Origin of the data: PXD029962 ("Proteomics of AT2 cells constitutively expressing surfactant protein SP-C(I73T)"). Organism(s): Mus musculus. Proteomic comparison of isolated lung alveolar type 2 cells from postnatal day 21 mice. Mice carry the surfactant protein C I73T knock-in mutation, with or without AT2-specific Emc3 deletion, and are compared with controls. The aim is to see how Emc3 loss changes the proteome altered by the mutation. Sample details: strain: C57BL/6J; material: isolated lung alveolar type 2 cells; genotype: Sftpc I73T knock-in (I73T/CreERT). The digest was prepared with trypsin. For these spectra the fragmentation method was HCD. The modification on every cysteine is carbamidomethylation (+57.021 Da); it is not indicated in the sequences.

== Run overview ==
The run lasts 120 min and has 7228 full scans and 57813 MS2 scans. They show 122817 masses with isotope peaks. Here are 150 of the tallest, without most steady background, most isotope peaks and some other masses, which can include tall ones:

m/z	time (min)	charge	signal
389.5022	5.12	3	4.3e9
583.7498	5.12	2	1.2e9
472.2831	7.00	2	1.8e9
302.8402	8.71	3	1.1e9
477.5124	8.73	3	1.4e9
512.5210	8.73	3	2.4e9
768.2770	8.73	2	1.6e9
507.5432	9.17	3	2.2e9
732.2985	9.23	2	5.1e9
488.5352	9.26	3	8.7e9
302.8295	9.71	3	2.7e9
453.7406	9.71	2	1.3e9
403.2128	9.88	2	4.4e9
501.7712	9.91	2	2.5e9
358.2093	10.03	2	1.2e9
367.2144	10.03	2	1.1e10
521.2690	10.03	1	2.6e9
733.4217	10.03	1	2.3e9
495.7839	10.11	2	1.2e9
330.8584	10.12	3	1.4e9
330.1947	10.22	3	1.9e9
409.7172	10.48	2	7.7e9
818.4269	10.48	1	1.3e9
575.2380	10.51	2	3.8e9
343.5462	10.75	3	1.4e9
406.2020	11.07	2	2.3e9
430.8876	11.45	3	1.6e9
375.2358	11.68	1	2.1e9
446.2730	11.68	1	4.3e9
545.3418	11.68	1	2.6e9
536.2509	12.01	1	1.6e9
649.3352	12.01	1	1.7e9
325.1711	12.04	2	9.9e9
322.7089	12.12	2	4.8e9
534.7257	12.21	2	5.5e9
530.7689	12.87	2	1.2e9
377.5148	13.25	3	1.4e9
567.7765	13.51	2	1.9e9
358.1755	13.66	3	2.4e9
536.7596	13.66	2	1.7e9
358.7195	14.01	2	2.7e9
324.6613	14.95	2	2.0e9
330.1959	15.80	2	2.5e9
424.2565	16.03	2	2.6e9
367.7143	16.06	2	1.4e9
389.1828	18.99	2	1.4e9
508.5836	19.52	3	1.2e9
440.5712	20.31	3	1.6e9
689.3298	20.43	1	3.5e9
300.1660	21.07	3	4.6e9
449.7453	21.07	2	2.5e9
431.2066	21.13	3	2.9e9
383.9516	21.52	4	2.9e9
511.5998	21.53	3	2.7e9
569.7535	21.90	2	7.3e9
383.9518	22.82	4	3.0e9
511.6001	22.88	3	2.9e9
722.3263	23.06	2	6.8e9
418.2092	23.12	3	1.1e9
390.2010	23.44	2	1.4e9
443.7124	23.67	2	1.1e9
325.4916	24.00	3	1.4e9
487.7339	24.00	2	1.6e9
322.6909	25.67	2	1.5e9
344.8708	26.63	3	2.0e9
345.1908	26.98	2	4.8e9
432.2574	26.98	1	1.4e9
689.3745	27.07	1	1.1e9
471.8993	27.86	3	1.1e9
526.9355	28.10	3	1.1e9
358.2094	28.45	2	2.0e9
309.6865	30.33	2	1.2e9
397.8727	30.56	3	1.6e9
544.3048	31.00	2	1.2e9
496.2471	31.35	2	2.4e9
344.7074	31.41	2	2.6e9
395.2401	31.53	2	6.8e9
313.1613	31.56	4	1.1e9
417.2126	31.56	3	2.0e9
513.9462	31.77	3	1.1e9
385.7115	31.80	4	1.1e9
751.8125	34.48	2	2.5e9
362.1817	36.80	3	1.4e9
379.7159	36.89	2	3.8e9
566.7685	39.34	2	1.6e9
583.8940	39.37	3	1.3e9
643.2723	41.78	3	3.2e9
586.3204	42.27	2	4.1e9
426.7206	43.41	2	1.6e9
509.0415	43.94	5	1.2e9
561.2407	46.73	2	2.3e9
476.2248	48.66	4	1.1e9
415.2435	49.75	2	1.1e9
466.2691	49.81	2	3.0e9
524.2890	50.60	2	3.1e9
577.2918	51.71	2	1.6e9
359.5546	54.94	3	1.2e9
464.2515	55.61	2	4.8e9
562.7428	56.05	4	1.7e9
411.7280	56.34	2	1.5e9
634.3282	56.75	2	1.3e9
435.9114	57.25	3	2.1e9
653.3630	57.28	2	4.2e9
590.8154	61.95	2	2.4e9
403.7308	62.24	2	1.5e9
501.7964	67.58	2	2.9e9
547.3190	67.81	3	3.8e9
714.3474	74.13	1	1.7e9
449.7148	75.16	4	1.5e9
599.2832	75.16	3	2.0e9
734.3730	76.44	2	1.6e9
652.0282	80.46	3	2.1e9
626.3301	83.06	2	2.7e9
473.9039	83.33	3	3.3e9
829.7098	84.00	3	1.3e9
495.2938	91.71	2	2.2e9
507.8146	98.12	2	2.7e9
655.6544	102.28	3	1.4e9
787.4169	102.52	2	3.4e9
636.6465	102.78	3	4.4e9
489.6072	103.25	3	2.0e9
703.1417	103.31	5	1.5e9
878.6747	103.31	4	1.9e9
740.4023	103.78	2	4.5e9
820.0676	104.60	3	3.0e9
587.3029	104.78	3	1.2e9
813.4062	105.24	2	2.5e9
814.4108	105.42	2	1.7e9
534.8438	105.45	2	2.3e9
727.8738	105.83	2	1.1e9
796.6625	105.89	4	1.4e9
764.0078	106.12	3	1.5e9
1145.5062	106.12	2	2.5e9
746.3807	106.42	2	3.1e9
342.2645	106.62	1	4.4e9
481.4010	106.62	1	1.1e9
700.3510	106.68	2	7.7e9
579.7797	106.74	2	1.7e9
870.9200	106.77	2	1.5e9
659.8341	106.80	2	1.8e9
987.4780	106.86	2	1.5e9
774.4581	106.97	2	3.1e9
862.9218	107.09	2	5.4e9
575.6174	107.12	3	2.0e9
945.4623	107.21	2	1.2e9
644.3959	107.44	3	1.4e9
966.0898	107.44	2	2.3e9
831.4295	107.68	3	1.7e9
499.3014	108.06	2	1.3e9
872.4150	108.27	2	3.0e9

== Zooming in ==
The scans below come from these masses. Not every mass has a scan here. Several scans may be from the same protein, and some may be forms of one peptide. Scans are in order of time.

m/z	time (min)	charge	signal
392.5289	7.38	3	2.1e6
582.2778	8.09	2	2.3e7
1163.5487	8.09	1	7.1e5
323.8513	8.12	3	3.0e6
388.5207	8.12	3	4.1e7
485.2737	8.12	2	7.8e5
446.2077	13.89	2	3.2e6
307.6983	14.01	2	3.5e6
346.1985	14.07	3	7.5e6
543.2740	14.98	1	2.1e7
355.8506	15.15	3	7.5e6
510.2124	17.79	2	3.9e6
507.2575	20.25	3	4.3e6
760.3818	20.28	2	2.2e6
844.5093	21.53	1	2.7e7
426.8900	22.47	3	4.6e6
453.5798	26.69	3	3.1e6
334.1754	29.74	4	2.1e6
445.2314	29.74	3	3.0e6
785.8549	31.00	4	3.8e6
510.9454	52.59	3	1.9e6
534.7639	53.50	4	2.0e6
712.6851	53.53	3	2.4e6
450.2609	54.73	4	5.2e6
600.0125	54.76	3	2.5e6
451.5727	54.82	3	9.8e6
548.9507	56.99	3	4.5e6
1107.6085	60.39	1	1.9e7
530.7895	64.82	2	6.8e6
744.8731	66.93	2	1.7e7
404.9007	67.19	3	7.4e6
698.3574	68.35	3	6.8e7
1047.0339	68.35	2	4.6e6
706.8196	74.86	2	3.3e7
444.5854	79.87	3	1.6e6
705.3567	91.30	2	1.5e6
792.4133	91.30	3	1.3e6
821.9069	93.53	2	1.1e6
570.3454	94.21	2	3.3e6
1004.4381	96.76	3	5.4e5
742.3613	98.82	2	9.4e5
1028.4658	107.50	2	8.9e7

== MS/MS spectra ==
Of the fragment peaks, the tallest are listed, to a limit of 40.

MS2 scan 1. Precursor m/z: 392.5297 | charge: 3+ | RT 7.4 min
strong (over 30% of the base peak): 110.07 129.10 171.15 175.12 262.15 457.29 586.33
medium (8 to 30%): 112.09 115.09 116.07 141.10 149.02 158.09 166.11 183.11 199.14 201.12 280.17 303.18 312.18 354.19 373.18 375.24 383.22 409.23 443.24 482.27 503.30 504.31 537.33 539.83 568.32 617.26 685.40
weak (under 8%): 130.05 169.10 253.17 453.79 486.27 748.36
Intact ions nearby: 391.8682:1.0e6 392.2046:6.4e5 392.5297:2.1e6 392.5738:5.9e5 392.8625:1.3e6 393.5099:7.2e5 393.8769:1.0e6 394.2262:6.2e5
Labelled peaks: 112.09 Imm-R-NH3, 158.09 y1-NH3, 166.11 y2^2, 175.12 y1, 280.17 y4^2, 354.19 y8^3, 373.18 int(SRE), 443.24 y3-NH3, 617.26 b5
Ranking:
#1 DSREEVERR 0.90
Protein: Guanine nucleotide-binding protein-like 1 (Gnl1, P36916)

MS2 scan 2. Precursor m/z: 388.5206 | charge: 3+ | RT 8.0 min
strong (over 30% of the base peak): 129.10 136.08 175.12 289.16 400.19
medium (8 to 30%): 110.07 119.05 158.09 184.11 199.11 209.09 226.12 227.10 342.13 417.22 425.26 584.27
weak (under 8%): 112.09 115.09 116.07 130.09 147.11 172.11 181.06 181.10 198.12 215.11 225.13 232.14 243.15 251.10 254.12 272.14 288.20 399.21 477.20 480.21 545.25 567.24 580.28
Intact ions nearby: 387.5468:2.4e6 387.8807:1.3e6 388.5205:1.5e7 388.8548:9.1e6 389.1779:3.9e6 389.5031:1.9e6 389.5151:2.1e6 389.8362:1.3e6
Labelled peaks: 112.09 Imm-R-NH3, 136.08 Imm-Y, 158.09 y1-NH3, 175.12 y1, 199.11 int(PE-CO), 209.09 int(PE-H2O), 215.11 y2-NH3, 225.13 b2-H2O, 226.12 b2-NH3, 227.10 int(PE), 232.14 y2, 243.15 b2, 272.14 y3-NH3, 289.16 y3, 342.13 int(PED), 399.21 y4-H2O, 400.19 y4-NH3, 417.22 y4, 567.24 b5-NH3, 580.28 y5, 584.27 b5
Ranking:
#1 NKPEDYQGGR 0.98
Protein: Protein disulfide-isomerase A6 (Pdia6, Q922R8)

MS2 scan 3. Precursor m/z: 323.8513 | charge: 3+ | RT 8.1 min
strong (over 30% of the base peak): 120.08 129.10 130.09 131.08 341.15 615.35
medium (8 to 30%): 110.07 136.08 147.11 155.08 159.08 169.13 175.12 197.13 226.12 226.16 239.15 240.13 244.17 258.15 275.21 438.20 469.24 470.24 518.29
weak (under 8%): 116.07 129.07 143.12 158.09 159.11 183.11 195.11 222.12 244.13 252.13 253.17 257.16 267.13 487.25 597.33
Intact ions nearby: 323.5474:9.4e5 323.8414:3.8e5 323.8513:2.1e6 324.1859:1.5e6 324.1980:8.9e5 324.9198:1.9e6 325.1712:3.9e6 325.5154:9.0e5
Labelled peaks: 129.10 y1-H2O, 130.09 y1-NH3, 131.08 a2, 147.11 y1, 159.08 b2, 226.12 int(PGA), 240.13 b3-H2O, 252.13 int(PPG), 258.15 b3, 275.21 y2, 341.15 int(PGAD), 438.20 int(PPGAD), 469.24 int(PGADK), 518.29 y5, 597.33 y6-H2O, 615.35 y6
Ranking:
#1 SAVPPGADKK 0.99
Protein: Small ribosomal subunit protein eS10 (Rps10, P63325)

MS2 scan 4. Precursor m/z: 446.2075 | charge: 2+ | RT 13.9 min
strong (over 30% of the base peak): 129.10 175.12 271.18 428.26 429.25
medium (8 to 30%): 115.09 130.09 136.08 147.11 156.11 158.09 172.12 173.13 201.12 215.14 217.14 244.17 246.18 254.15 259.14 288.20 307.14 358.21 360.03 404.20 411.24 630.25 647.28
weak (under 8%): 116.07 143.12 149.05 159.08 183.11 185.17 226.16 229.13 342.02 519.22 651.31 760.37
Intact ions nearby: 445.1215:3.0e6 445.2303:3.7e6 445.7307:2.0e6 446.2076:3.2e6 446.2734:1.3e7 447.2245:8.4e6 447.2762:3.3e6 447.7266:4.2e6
Labelled peaks: 129.10 y1-H2O, 130.09 y1-NH3, 147.11 y1, 217.14 a2, 226.16 y2-H2O, 244.17 y2, 404.20 y3, 519.22 y4, 630.25 y5-NH3, 647.28 y5, 760.37 y6
Ranking:
#1 MLQDCPK 0.99
Protein: MAP kinase-activated protein kinase 2 (Mapkapk2, P49138)

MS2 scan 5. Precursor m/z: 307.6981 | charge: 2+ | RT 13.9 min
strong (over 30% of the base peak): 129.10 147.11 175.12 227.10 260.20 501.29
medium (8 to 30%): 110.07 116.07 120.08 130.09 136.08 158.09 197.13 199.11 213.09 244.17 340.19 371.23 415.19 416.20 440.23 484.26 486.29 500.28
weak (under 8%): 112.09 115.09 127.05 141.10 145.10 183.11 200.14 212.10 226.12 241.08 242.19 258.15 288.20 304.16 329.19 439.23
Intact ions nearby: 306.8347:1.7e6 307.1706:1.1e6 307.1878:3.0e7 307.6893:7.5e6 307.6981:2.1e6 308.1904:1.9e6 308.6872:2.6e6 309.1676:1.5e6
Labelled peaks: no assignments
Ranking: not identified

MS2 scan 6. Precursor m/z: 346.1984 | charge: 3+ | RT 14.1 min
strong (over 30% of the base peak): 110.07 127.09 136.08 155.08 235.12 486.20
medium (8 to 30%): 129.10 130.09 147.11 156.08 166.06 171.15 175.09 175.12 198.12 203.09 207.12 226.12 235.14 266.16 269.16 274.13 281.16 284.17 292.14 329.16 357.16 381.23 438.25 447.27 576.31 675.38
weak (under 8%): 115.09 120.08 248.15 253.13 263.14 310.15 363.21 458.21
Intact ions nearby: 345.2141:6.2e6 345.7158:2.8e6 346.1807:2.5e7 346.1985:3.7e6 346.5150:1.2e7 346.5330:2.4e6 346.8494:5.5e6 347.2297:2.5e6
Labelled peaks: 136.08 Imm-Y, 175.12 y1, 235.14 a2, 263.14 b2, 447.27 y4, 576.31 y5, 675.38 y6
Ranking:
#1 VYVVEGSKR 0.99
Protein: CAAX prenyl protease 1 homolog (Zmpste24, Q80W54)

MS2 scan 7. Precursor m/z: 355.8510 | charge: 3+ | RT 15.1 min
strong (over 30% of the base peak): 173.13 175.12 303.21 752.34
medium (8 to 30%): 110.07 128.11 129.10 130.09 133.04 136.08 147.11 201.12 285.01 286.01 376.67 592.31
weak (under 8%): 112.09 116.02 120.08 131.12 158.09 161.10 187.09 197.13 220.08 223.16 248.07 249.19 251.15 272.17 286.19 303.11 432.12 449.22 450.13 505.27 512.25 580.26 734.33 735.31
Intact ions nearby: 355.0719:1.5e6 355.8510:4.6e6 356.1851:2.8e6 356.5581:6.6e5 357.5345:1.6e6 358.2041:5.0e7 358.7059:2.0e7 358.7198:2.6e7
Labelled peaks: 112.09 Imm-R-NH3, 133.04 Imm-C(cam), 158.09 y1-NH3, 173.13 a2, 175.12 y1, 201.12 b2, 220.08 int(CS-CO), 248.07 int(CS), 286.19 y2-NH3, 303.21 y2, 376.67 y6^2, 450.13 int(CSSD), 505.27 y4, 592.31 y5, 734.33 y6-H2O, 735.31 y6-NH3, 752.34 y6
Ranking:
#1 ISICSSDKR 0.99
Protein: Histone deacetylase 1 (Hdac1, O09106)

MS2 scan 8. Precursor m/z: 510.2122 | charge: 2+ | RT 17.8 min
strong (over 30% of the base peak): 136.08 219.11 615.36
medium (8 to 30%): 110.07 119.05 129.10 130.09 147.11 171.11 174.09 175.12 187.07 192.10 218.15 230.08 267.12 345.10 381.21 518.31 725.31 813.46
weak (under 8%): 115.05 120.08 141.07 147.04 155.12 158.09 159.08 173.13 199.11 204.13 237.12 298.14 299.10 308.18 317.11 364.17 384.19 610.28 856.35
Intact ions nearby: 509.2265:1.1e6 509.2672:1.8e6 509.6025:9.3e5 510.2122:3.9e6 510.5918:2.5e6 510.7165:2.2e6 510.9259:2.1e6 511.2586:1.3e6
Labelled peaks: 129.10 y1-H2O, 130.09 y1-NH3, 136.08 Imm-Y, 147.11 y1, 218.15 y2, 267.12 a2, 345.10 int(DND), 381.21 y3, 610.28 y5, 725.31 y6, 856.35 y7
Ranking:
#1 YMDNDYAK 0.99
Protein: Gamma-soluble NSF attachment protein (Napg, Q9CWZ7)
Probably mixed in: GGDSIGETPTPGASKR (3+), giving 115.05 b2, 175.12 y1, 230.08 b3, 317.11 b4, 518.31 y5, 615.36 y6, 813.46 y8

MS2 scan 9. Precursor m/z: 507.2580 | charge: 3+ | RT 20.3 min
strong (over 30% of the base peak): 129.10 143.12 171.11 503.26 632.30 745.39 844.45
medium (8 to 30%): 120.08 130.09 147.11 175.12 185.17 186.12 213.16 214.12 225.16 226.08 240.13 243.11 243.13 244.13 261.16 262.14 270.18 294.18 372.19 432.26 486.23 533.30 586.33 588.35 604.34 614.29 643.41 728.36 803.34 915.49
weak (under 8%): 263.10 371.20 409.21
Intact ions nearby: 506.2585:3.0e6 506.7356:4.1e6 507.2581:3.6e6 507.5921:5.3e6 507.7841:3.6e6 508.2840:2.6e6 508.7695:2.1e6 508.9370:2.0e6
Labelled peaks: 120.08 b2-H2O^2, 175.12 y1, 240.13 b2-NH3, 432.26 y4, 533.30 y5, 586.33 y6-H2O, 604.34 y6, 632.30 y11^2, 803.34 b6
Ranking:
#1 KQQCEELATGTVR 0.99
Protein: Sorting nexin-4 (Snx4, Q91YJ2)
Probably mixed in: VAVLENQNK (2+), giving 147.11 y1, 171.11 b2, 261.16 y2, 270.18 b3, 503.26 y4, 745.39 y6, 844.45 y7, 915.49 y8

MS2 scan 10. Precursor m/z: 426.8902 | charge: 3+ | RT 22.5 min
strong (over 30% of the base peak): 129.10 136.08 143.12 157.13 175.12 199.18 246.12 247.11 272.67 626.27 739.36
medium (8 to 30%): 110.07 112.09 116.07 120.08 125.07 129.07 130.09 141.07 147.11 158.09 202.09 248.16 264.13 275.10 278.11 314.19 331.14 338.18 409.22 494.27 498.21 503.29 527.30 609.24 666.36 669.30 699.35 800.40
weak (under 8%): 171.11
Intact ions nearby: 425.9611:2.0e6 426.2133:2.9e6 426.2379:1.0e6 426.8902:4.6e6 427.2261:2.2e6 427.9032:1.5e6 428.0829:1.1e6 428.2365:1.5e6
Labelled peaks: 112.09 Imm-R-NH3, 136.08 Imm-Y, 158.09 y1-NH3, 175.12 y1, 264.13 a2, 272.67 y4^2, 275.10 b2-NH3, 314.19 y2-NH3, 331.14 b3-H2O, 409.22 y7^2, 494.27 y9^2, 527.30 y4-NH3, 699.35 y6-NH3, 800.40 y7-NH3
Ranking:
#1 QYGITGDNVRR 0.90
Protein: CDK5 regulatory subunit-associated protein 3 (Cdk5rap3, Q99LM2)

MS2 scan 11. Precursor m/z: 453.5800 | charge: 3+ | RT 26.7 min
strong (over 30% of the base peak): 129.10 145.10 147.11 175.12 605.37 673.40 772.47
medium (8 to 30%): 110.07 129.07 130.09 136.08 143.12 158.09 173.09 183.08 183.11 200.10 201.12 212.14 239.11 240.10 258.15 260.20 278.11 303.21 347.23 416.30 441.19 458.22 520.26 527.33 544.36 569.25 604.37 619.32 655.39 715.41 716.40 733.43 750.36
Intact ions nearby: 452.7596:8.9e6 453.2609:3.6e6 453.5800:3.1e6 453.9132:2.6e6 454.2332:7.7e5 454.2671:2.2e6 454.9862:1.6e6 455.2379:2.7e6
Labelled peaks: 158.09 y1-NH3, 175.12 y1, 239.11 b2-H2O, 240.10 b2-NH3, 303.21 y2, 416.30 y3, 441.19 b4-H2O, 527.33 y4-NH3, 544.36 y4, 569.25 b5-H2O, 655.39 y5-H2O, 673.40 y5, 772.47 y6
Ranking:
#1 QQMAQVEQLKR 0.99
Protein: Centrosomal protein of 95 kDa (Cep95, Q8BVV7)

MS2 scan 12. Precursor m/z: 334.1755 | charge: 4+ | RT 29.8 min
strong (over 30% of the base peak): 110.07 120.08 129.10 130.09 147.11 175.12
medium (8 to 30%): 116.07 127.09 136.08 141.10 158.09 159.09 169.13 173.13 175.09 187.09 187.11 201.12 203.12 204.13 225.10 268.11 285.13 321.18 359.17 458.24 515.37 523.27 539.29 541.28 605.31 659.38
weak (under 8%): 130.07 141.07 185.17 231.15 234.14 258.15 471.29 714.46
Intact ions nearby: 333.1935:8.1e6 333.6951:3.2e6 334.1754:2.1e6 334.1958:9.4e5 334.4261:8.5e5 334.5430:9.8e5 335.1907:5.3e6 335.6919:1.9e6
Labelled peaks: 110.07 Imm-H, 120.08 Imm-F, 129.10 y1-H2O, 130.09 y1-NH3, 147.11 y1, 187.11 a2, 234.14 y2, 321.18 y3, 458.24 y4, 605.31 y5
Ranking:
#1 DVKGESLFHSSK 0.90
Protein: Epithelial cell adhesion molecule (Epcam, Q99JW5)

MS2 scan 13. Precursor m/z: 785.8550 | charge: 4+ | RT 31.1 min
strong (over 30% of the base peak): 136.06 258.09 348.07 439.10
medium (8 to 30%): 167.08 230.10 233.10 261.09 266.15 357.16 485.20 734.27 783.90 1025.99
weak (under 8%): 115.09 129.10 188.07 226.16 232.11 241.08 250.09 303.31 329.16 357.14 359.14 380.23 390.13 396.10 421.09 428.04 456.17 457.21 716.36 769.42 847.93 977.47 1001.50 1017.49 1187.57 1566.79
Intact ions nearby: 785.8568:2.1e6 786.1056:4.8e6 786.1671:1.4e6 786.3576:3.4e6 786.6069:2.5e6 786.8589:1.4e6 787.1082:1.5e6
Labelled peaks: 129.10 y1-H2O, 233.10 a2, 261.09 b2, 390.13 b3, 716.36 y6, 734.27 b7, 783.90 y14^2, 847.93 y16^2, 977.47 y19^2, 1001.50 y8, 1017.49 y20-NH3^2, 1025.99 y20^2, 1187.57 y10, 1566.79 y14
Ranking:
#1 MEEESGAPCVPSGN[+0.9840]GAPGPKGEERPTQNEK 0.85
Protein: Heterogeneous nuclear ribonucleoprotein M (Hnrnpm, Q9D0E1)

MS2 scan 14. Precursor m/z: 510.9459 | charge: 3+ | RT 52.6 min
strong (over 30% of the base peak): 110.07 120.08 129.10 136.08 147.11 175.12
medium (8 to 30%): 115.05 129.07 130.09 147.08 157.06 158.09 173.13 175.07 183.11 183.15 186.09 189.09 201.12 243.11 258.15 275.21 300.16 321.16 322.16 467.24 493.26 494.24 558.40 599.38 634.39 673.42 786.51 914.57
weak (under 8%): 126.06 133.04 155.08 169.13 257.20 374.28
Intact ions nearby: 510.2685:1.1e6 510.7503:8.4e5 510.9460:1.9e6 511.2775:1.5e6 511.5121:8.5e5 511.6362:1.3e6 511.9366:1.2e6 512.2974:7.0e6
Labelled peaks: 129.10 y1-H2O, 130.09 y1-NH3, 147.08 a2, 147.11 y1, 157.06 b2-H2O, 175.07 b2, 243.11 int(GGQ), 257.20 y2-H2O, 275.21 y2, 300.16 int(LDA), 374.28 y3, 558.40 y5, 673.42 y6, 786.51 y7, 914.57 y8
Ranking:
#1 SSGGQAEQLDALVKK 0.99
Protein: Glutaredoxin-related protein 5, mitochondrial (Glrx5, Q80Y14)

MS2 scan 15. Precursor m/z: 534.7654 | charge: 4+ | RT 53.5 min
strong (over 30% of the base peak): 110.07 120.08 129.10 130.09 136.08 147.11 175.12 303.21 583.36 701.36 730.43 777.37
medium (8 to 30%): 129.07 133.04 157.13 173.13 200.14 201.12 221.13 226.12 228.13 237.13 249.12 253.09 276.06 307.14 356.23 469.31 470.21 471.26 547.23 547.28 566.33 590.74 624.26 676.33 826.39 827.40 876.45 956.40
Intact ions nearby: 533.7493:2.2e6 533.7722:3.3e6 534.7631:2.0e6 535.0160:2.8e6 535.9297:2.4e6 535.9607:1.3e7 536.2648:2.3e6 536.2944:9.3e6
Labelled peaks: 110.07 Imm-H, 129.10 y1-H2O, 130.09 y1-NH3, 133.04 Imm-C(cam), 136.08 Imm-Y, 147.11 y1, 226.12 b2-NH3, 307.14 y2, 356.23 b3, 470.21 y3, 471.26 b4, 547.23 y8^2, 777.37 b14^2, 956.40 y7
Ranking:
#1 KNLDSTTVAIHDEEIYCK 0.90
Protein: Cysteine and glycine-rich protein 2 (Csrp2, P97314)

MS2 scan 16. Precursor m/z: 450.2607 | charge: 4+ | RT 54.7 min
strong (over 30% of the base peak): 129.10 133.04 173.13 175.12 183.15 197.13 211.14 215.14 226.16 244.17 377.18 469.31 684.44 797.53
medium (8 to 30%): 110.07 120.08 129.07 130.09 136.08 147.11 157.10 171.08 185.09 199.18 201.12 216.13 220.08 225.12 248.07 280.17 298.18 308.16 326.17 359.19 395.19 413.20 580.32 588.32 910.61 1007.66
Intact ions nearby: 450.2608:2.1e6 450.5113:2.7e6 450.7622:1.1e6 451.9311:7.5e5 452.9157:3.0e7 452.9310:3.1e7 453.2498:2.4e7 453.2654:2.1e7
Labelled peaks: 129.10 y1-H2O, 130.09 y1-NH3, 133.04 Imm-C(cam), 147.11 y1, 215.14 a2, 225.12 b2-H2O, 226.16 y2-H2O, 244.17 y2, 280.17 int(SPI-H2O), 298.18 int(SPI), 326.17 b3-H2O, 413.20 b4-H2O, 469.31 y4, 684.44 y6, 797.53 y7, 910.61 y8, 1007.66 y9
Ranking:
#1 ELTSICSPIISKPKPK 0.90
Protein: Heat shock 70 kDa protein 4 (Hspa4, Q61316)

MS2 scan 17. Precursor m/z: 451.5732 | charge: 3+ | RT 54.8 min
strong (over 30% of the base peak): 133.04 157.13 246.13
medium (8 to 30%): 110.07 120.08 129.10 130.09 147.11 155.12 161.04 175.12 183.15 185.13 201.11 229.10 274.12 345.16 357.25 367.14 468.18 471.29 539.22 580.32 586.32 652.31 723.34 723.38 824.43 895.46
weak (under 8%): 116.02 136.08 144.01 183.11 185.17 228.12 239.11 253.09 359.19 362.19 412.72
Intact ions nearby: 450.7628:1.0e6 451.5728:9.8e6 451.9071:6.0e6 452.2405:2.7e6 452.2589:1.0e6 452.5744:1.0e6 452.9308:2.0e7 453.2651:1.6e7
Labelled peaks: 110.07 Imm-H, 129.10 y1-H2O, 130.09 y1-NH3, 133.04 a1, 147.11 y1, 157.13 int(LA-CO), 185.13 int(LA), 239.11 int(TH), 246.13 a2, 253.09 int(HD), 274.12 b2, 345.16 b3, 357.25 y3, 362.19 y6^2, 367.14 int(HDN), 412.72 y7^2, 468.18 int(THDN), 471.29 y4, 586.32 y5, 723.38 y6, 824.43 y7, 895.46 y8
Ranking:
#1 CLALATHDNPLK 0.99
Protein: Sarcoplasmic/endoplasmic reticulum calcium ATPase 2 (Atp2a2, O55143)

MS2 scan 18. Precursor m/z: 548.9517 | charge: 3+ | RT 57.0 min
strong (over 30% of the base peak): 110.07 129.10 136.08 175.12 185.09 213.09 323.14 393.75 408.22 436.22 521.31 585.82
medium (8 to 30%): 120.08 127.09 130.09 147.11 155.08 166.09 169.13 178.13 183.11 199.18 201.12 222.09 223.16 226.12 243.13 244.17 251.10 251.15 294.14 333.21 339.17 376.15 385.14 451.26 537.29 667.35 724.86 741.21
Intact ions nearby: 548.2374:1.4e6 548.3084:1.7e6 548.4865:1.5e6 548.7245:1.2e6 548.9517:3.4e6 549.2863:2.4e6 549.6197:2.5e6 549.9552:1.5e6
Labelled peaks: 136.08 Imm-Y, 169.13 a2, 175.12 y1, 294.14 b3-H2O, 376.15 int(PDY), 385.14 int(PGDD), 393.75 y7^2, 451.26 y8^2, 537.29 y10^2, 585.82 y11^2, 667.35 y12^2, 724.86 y13^2
Ranking:
#1 VPDYPGDDGSVLVRR 0.99
Protein: Prostaglandin G/H synthase 1 (Ptgs1, P22437)

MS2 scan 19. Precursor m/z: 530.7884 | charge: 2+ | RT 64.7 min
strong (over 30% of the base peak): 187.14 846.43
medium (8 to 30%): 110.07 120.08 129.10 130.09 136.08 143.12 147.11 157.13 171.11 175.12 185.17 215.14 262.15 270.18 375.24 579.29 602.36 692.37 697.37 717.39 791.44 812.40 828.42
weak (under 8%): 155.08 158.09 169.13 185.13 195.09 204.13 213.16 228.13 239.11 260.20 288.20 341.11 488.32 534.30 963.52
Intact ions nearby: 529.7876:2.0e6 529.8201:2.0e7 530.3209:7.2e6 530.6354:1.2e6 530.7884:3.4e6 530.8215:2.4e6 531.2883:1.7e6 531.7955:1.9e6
Labelled peaks: 158.09 y1-NH3, 175.12 y1, 187.14 a2, 215.14 b2, 228.13 int(NL), 262.15 y2, 375.24 y3, 488.32 y4, 602.36 y5, 717.39 y6, 828.42 y7-H2O, 846.43 y7
Ranking:
#1 TLEDNLLSR 0.99
Protein: Dynein, axonemal, heavy chain 9 (Dnah9, B1AR51)

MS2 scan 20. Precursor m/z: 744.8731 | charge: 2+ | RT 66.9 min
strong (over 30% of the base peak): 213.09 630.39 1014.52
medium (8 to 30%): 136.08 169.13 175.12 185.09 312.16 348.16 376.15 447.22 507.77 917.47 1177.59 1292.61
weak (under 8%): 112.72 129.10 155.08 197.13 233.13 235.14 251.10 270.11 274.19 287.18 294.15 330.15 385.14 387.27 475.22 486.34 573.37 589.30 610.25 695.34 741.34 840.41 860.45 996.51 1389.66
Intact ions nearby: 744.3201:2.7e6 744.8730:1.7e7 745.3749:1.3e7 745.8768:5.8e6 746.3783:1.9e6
Compared with scan 18, the neutral mass is about 156.10 Da lighter. Recurring here: scan 18's y1. Moved by the same mass, divided by the ion's charge: scan 18's y11^2 to 507.77 (y10^2 here), y12^2 to 589.30 (y11^2 here).
Labelled peaks: 136.08 Imm-Y, 155.08 int(PG), 169.13 a2, 175.12 y1, 185.09 int(PD-CO), 197.13 b2, 213.09 int(PD), 270.11 int(PGD), 274.19 y2, 294.15 b3-H2O, 312.16 b3, 376.15 int(PDY), 385.14 int(PGDD), 387.27 y3, 447.22 a4, 475.22 b4, 486.34 y4, 507.77 y10^2, 573.37 y5, 589.30 y11^2, 630.39 y6, 695.34 y13^2, 860.45 y8, 917.47 y9, 996.51 y10-H2O, 1014.52 y10, 1177.59 y11, 1292.61 y12, 1389.66 y13
Ranking:
#1 VPDYPGDDGSVLVR 0.99
Protein: Prostaglandin G/H synthase 1 (Ptgs1, P22437)

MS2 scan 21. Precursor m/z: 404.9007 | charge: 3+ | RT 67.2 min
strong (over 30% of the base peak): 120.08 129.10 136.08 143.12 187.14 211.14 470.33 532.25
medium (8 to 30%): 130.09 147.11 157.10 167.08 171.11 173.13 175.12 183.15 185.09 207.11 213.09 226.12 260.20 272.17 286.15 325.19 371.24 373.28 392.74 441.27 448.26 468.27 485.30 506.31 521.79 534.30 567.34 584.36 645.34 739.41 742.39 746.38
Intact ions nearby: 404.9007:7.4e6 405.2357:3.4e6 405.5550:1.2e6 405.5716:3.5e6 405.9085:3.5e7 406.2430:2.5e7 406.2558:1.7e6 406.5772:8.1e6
Labelled peaks: 129.10 y1-H2O, 130.09 y1-NH3, 147.11 y1, 187.14 y3^2, 260.20 y2, 373.28 y3
Ranking:
#1 IEDASNPLLLK 0.90
Protein: MAP kinase-activated protein kinase 2 (Mapkapk2, P49138)

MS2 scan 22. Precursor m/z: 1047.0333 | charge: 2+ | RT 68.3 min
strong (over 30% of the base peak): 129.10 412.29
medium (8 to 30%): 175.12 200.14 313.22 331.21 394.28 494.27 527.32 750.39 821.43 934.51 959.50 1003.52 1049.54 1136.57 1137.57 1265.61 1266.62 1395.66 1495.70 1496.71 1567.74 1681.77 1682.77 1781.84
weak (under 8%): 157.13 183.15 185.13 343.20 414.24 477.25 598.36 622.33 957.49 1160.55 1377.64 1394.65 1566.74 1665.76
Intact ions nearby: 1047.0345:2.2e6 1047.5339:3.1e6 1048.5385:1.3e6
Labelled peaks: 157.13 a2, 175.12 y1, 185.13 b2, 200.14 int(AK), 313.22 b3, 331.21 y3, 343.20 int(KVD), 394.28 b4-H2O, 412.29 b4, 414.24 int(AKVD), 477.25 y4-NH3, 494.27 y4, 527.32 b5, 598.36 b6, 622.33 y5, 750.39 y6, 821.43 y7, 934.51 y8, 957.49 b9, 1049.54 y9, 1136.57 y10, 1137.57 y10 M+1, 1265.61 y11, 1266.62 y11 M+1, 1394.65 y12, 1495.70 y13, 1566.74 y14, 1681.77 y15
Ranking:
#1 LAKVDATEESDLAQQYGVR 0.99
Protein: Protein disulfide-isomerase (P4hb, P09103)

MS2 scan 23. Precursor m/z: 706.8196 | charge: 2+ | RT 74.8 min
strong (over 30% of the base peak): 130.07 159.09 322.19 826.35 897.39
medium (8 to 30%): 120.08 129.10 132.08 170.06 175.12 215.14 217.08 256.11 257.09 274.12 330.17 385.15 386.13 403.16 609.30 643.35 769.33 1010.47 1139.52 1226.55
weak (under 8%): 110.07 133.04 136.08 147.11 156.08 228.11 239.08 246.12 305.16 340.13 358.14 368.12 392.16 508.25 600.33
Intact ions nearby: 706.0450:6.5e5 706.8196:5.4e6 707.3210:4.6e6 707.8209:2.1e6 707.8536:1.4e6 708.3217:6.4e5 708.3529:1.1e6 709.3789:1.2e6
Labelled peaks: 120.08 Imm-F, 133.04 Imm-C(cam), 159.09 Imm-W, 175.12 y1, 217.08 int(SE), 246.12 a2, 256.11 b2-H2O, 274.12 b2, 305.16 y2-NH3, 322.19 y2, 330.17 int(SEL), 385.15 b3-H2O, 403.16 b3, 508.25 y4, 609.30 y5, 769.33 y6, 826.35 y7, 897.39 y8, 1010.47 y9, 1139.52 y10, 1226.55 y11
Ranking:
#1 WSELAGCTADFR 0.99
Protein: Vesicular integral-membrane protein VIP36 (Lman2, Q9DBH5)

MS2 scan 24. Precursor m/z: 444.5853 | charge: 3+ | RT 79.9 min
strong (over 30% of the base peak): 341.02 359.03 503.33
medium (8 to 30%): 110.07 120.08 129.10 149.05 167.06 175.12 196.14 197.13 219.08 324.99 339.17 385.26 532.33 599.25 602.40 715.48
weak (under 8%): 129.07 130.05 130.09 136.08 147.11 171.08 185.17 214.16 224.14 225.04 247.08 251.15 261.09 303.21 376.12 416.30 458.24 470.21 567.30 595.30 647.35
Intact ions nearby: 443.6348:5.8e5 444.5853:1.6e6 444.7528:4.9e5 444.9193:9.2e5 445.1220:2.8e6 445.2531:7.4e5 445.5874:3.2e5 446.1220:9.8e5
Labelled peaks: 175.12 y1, 214.16 a2, 224.14 b2-H2O, 303.21 y2, 339.17 b3-H2O, 376.12 int(DME), 416.30 y3, 470.21 b4-H2O, 503.33 y4, 599.25 b5-H2O, 602.40 y5, 715.48 y6
Ranking:
#1 QLDMELVSIKR 0.99
Protein: REST corepressor 1 (Rcor1, Q8CFE3)

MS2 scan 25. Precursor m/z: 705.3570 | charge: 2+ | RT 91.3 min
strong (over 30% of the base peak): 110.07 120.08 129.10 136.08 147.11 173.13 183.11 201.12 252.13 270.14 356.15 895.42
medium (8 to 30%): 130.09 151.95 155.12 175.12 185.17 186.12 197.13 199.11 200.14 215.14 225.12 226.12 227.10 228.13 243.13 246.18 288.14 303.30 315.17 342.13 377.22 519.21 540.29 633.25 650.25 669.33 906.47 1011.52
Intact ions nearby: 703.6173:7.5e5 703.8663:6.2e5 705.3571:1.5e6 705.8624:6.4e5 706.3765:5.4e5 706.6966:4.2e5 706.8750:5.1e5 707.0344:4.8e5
Labelled peaks: 129.10 y1-H2O, 130.09 y1-NH3, 136.08 Imm-Y, 147.11 y1, 173.13 a2, 183.11 b2-H2O, 199.11 int(PE-CO), 200.14 int(LN-CO), 201.12 b2, 227.10 int(PE), 228.13 int(LN), 246.18 y2, 270.14 b3-H2O, 315.17 int(SLN), 356.15 int(PEE), 377.22 y3, 519.21 int(PEEY), 540.29 y4, 650.25 int(PEEYM), 669.33 y5, 895.42 y7
Ranking:
#1 LSSLNPEEYMVK 0.99
Protein: Dynein, axonemal, heavy chain 9 (Dnah9, B1AR51)

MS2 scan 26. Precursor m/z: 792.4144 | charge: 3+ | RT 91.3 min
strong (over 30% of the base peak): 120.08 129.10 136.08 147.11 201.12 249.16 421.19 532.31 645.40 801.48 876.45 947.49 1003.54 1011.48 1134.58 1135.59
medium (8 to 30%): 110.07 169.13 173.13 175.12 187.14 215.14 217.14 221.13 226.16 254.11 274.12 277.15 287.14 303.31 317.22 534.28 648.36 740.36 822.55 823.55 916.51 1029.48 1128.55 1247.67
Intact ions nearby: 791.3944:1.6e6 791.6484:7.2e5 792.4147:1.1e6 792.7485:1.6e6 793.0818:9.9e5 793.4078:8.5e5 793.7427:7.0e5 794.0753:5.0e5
Labelled peaks: 129.10 y1-H2O, 147.11 y1, 287.14 int(SQA), 317.22 y3, 532.31 y5, 645.40 y6, 740.36 b7, 801.48 y8, 916.51 y9, 1003.54 y10, 1011.48 b10-H2O, 1029.48 b10, 1128.55 b11, 1134.58 y11, 1135.59 y11 M+1, 1247.67 y12
Ranking:
#1 NPKPSSETSTVLMSDGVLSQAVK 0.99
Protein: G-patch domain and KOW motifs-containing protein (Gpkow, Q56A08)

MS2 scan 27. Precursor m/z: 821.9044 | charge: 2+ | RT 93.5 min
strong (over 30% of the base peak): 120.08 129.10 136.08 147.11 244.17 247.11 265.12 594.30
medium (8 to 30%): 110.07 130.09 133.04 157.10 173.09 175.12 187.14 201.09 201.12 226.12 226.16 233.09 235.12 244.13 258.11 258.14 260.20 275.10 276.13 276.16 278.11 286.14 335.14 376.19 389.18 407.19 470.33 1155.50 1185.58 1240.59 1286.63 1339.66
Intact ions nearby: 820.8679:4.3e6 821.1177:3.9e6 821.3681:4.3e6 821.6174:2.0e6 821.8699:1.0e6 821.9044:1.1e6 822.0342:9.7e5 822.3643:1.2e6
Labelled peaks: 129.10 a2, 130.09 y1-NH3, 133.04 Imm-C(cam), 147.11 y1, 157.10 b2, 258.11 int(GEA), 258.14 a3, 276.16 y2, 286.14 b3, 1155.50 b11, 1185.58 y10, 1286.63 y11, 1339.66 y12-H2O
Ranking:
#1 VGEATETALTCLVEK and a sodium ion in place of a proton (+21.982 Da), position not fixed by the fragments 0.90
Protein: Sarcoplasmic/endoplasmic reticulum calcium ATPase 2 (Atp2a2, O55143) (or a close relative)

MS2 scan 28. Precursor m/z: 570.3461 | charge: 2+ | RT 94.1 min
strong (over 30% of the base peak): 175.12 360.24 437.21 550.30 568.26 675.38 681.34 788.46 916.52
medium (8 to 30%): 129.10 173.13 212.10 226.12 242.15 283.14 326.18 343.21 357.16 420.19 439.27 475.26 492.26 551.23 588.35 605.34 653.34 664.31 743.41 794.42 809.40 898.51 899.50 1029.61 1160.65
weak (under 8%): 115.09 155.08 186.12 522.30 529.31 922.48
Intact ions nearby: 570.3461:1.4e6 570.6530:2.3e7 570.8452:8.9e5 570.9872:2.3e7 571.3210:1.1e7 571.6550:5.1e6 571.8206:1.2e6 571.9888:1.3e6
Labelled peaks: 175.12 y1, 529.31 y5, 743.41 y7
Ranking:
#1 LGLLVDTVGPR 0.90
Protein: Carboxypeptidase Q (Cpq, Q9WVJ3)

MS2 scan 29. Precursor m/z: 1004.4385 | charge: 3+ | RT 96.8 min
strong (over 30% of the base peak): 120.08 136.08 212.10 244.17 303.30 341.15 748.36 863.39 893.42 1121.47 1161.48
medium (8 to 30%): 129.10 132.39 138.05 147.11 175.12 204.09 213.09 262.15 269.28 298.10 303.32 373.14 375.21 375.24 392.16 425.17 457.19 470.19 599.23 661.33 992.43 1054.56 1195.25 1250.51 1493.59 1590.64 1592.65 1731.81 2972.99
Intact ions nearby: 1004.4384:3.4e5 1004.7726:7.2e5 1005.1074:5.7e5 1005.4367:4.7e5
Labelled peaks: 120.08 Imm-F, 175.12 y1, 212.10 int(PN), 262.15 y2, 298.10 b3-H2O, 341.15 int(PNE), 373.14 int(NEE), 375.24 y3, 470.19 b5-H2O, 599.23 int(PNEEE), 661.33 y6, 748.36 y7, 863.39 y8, 992.43 y9, 1121.47 y10, 1161.48 b11, 1250.51 y11, 1493.59 y13, 1590.64 y14
Ranking:
#1 EGEATKDSLDDLFPNEEEEDSGNDLSR 0.90
Protein: Kinesin light chain 4 (Klc4, Q9DBS5)

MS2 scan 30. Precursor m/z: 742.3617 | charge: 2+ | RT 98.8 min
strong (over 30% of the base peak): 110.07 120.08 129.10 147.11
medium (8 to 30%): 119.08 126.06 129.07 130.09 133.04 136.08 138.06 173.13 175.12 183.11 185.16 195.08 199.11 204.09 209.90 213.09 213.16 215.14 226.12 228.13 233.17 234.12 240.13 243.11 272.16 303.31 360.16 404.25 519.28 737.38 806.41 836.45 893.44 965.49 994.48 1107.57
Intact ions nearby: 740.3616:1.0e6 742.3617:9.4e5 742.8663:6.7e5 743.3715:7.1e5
Labelled peaks: 120.08 Imm-F, 129.07 b2, 129.10 y1-H2O, 130.09 y1-NH3, 147.11 y1, 243.11 b3, 404.25 y3, 519.28 y4, 737.38 y6, 836.45 y7, 965.49 y8
Ranking:
#1 GANFEEVAFDEKK 0.99
Protein: Protein disulfide-isomerase (P4hb, P09103)

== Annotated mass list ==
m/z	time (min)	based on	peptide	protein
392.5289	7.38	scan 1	DSREEVERR	Gnl1
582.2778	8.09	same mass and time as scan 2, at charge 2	NKPEDYQGGR	Pdia6
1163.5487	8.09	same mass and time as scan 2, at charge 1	NKPEDYQGGR	Pdia6
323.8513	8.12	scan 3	SAVPPGADKK	Rps10
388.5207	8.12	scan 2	NKPEDYQGGR	Pdia6
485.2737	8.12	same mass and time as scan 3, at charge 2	SAVPPGADKK	Rps10
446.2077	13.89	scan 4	MLQDCPK	Mapkapk2
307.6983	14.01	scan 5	no label	-
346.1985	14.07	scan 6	VYVVEGSKR	Zmpste24
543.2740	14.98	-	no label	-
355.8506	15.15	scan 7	ISICSSDKR	Hdac1
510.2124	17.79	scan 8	YMDNDYAK	Napg
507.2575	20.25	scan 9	KQQCEELATGTVR	Snx4
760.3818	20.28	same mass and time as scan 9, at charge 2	KQQCEELATGTVR	Snx4
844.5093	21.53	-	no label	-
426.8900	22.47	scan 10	QYGITGDNVRR	Cdk5rap3
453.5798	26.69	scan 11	QQMAQVEQLKR	Cep95
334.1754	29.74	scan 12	DVKGESLFHSSK	Epcam
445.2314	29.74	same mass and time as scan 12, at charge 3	DVKGESLFHSSK	Epcam
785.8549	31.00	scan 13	MEEESGAPCVPSGN[+0.9840]GAPGPKGEERPTQNEK	Hnrnpm
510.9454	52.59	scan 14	SSGGQAEQLDALVKK	Glrx5
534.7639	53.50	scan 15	KNLDSTTVAIHDEEIYCK	Csrp2
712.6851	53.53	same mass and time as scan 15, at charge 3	KNLDSTTVAIHDEEIYCK	Csrp2
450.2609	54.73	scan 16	ELTSICSPIISKPKPK	Hspa4
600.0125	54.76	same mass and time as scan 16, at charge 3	ELTSICSPIISKPKPK	Hspa4
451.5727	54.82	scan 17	CLALATHDNPLK	Atp2a2
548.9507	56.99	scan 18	VPDYPGDDGSVLVRR	Ptgs1
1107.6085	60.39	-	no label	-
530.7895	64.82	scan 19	TLEDNLLSR	Dnah9
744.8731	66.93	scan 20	VPDYPGDDGSVLVR	Ptgs1
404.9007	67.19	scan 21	IEDASNPLLLK	Mapkapk2
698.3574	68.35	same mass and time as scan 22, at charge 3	LAKVDATEESDLAQQYGVR	P4hb
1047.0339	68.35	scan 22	LAKVDATEESDLAQQYGVR	P4hb
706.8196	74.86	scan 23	WSELAGCTADFR	Lman2
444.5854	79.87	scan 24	QLDMELVSIKR	Rcor1
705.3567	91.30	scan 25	LSSLNPEEYMVK	Dnah9
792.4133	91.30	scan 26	NPKPSSETSTVLMSDGVLSQAVK	Gpkow
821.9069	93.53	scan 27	VGEATETALTCLVEK with a sodium ion in place of a proton (+21.982 Da); the site is not settled	Atp2a2 (or a close relative)
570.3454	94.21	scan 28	LGLLVDTVGPR	Cpq
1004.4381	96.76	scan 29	EGEATKDSLDDLFPNEEEEDSGNDLSR	Klc4
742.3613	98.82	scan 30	GANFEEVAFDEKK	P4hb
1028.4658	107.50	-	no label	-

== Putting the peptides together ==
- Scans 4 and 21: 2 peptides of MAP kinase-activated protein kinase 2 (Mapkapk2, P49138). These scans cover residues 80-86 and 361-371 of its 386 residues.
- Scans 17 and 27: 2 peptides of Sarcoplasmic/endoplasmic reticulum calcium ATPase 2 (Atp2a2, O55143). These scans cover residues 437-451 and 560-571 of its 1044 residues. 1 of the peptides could also come from a close relative.
- Scans 18 and 20: 2 peptides of Prostaglandin G/H synthase 1 (Ptgs1, P22437). These scans cover residues 584-598 of its 602 residues.
- Scans 19 and 25: 2 peptides of Dynein, axonemal, heavy chain 9 (Dnah9, B1AR51). These scans cover residues 2490-2501 and 3616-3624 of its 4484 residues.
- Scans 22 and 30: 2 peptides of Protein disulfide-isomerase (P4hb, P09103). These scans cover residues 81-99 and 376-388 of its 509 residues.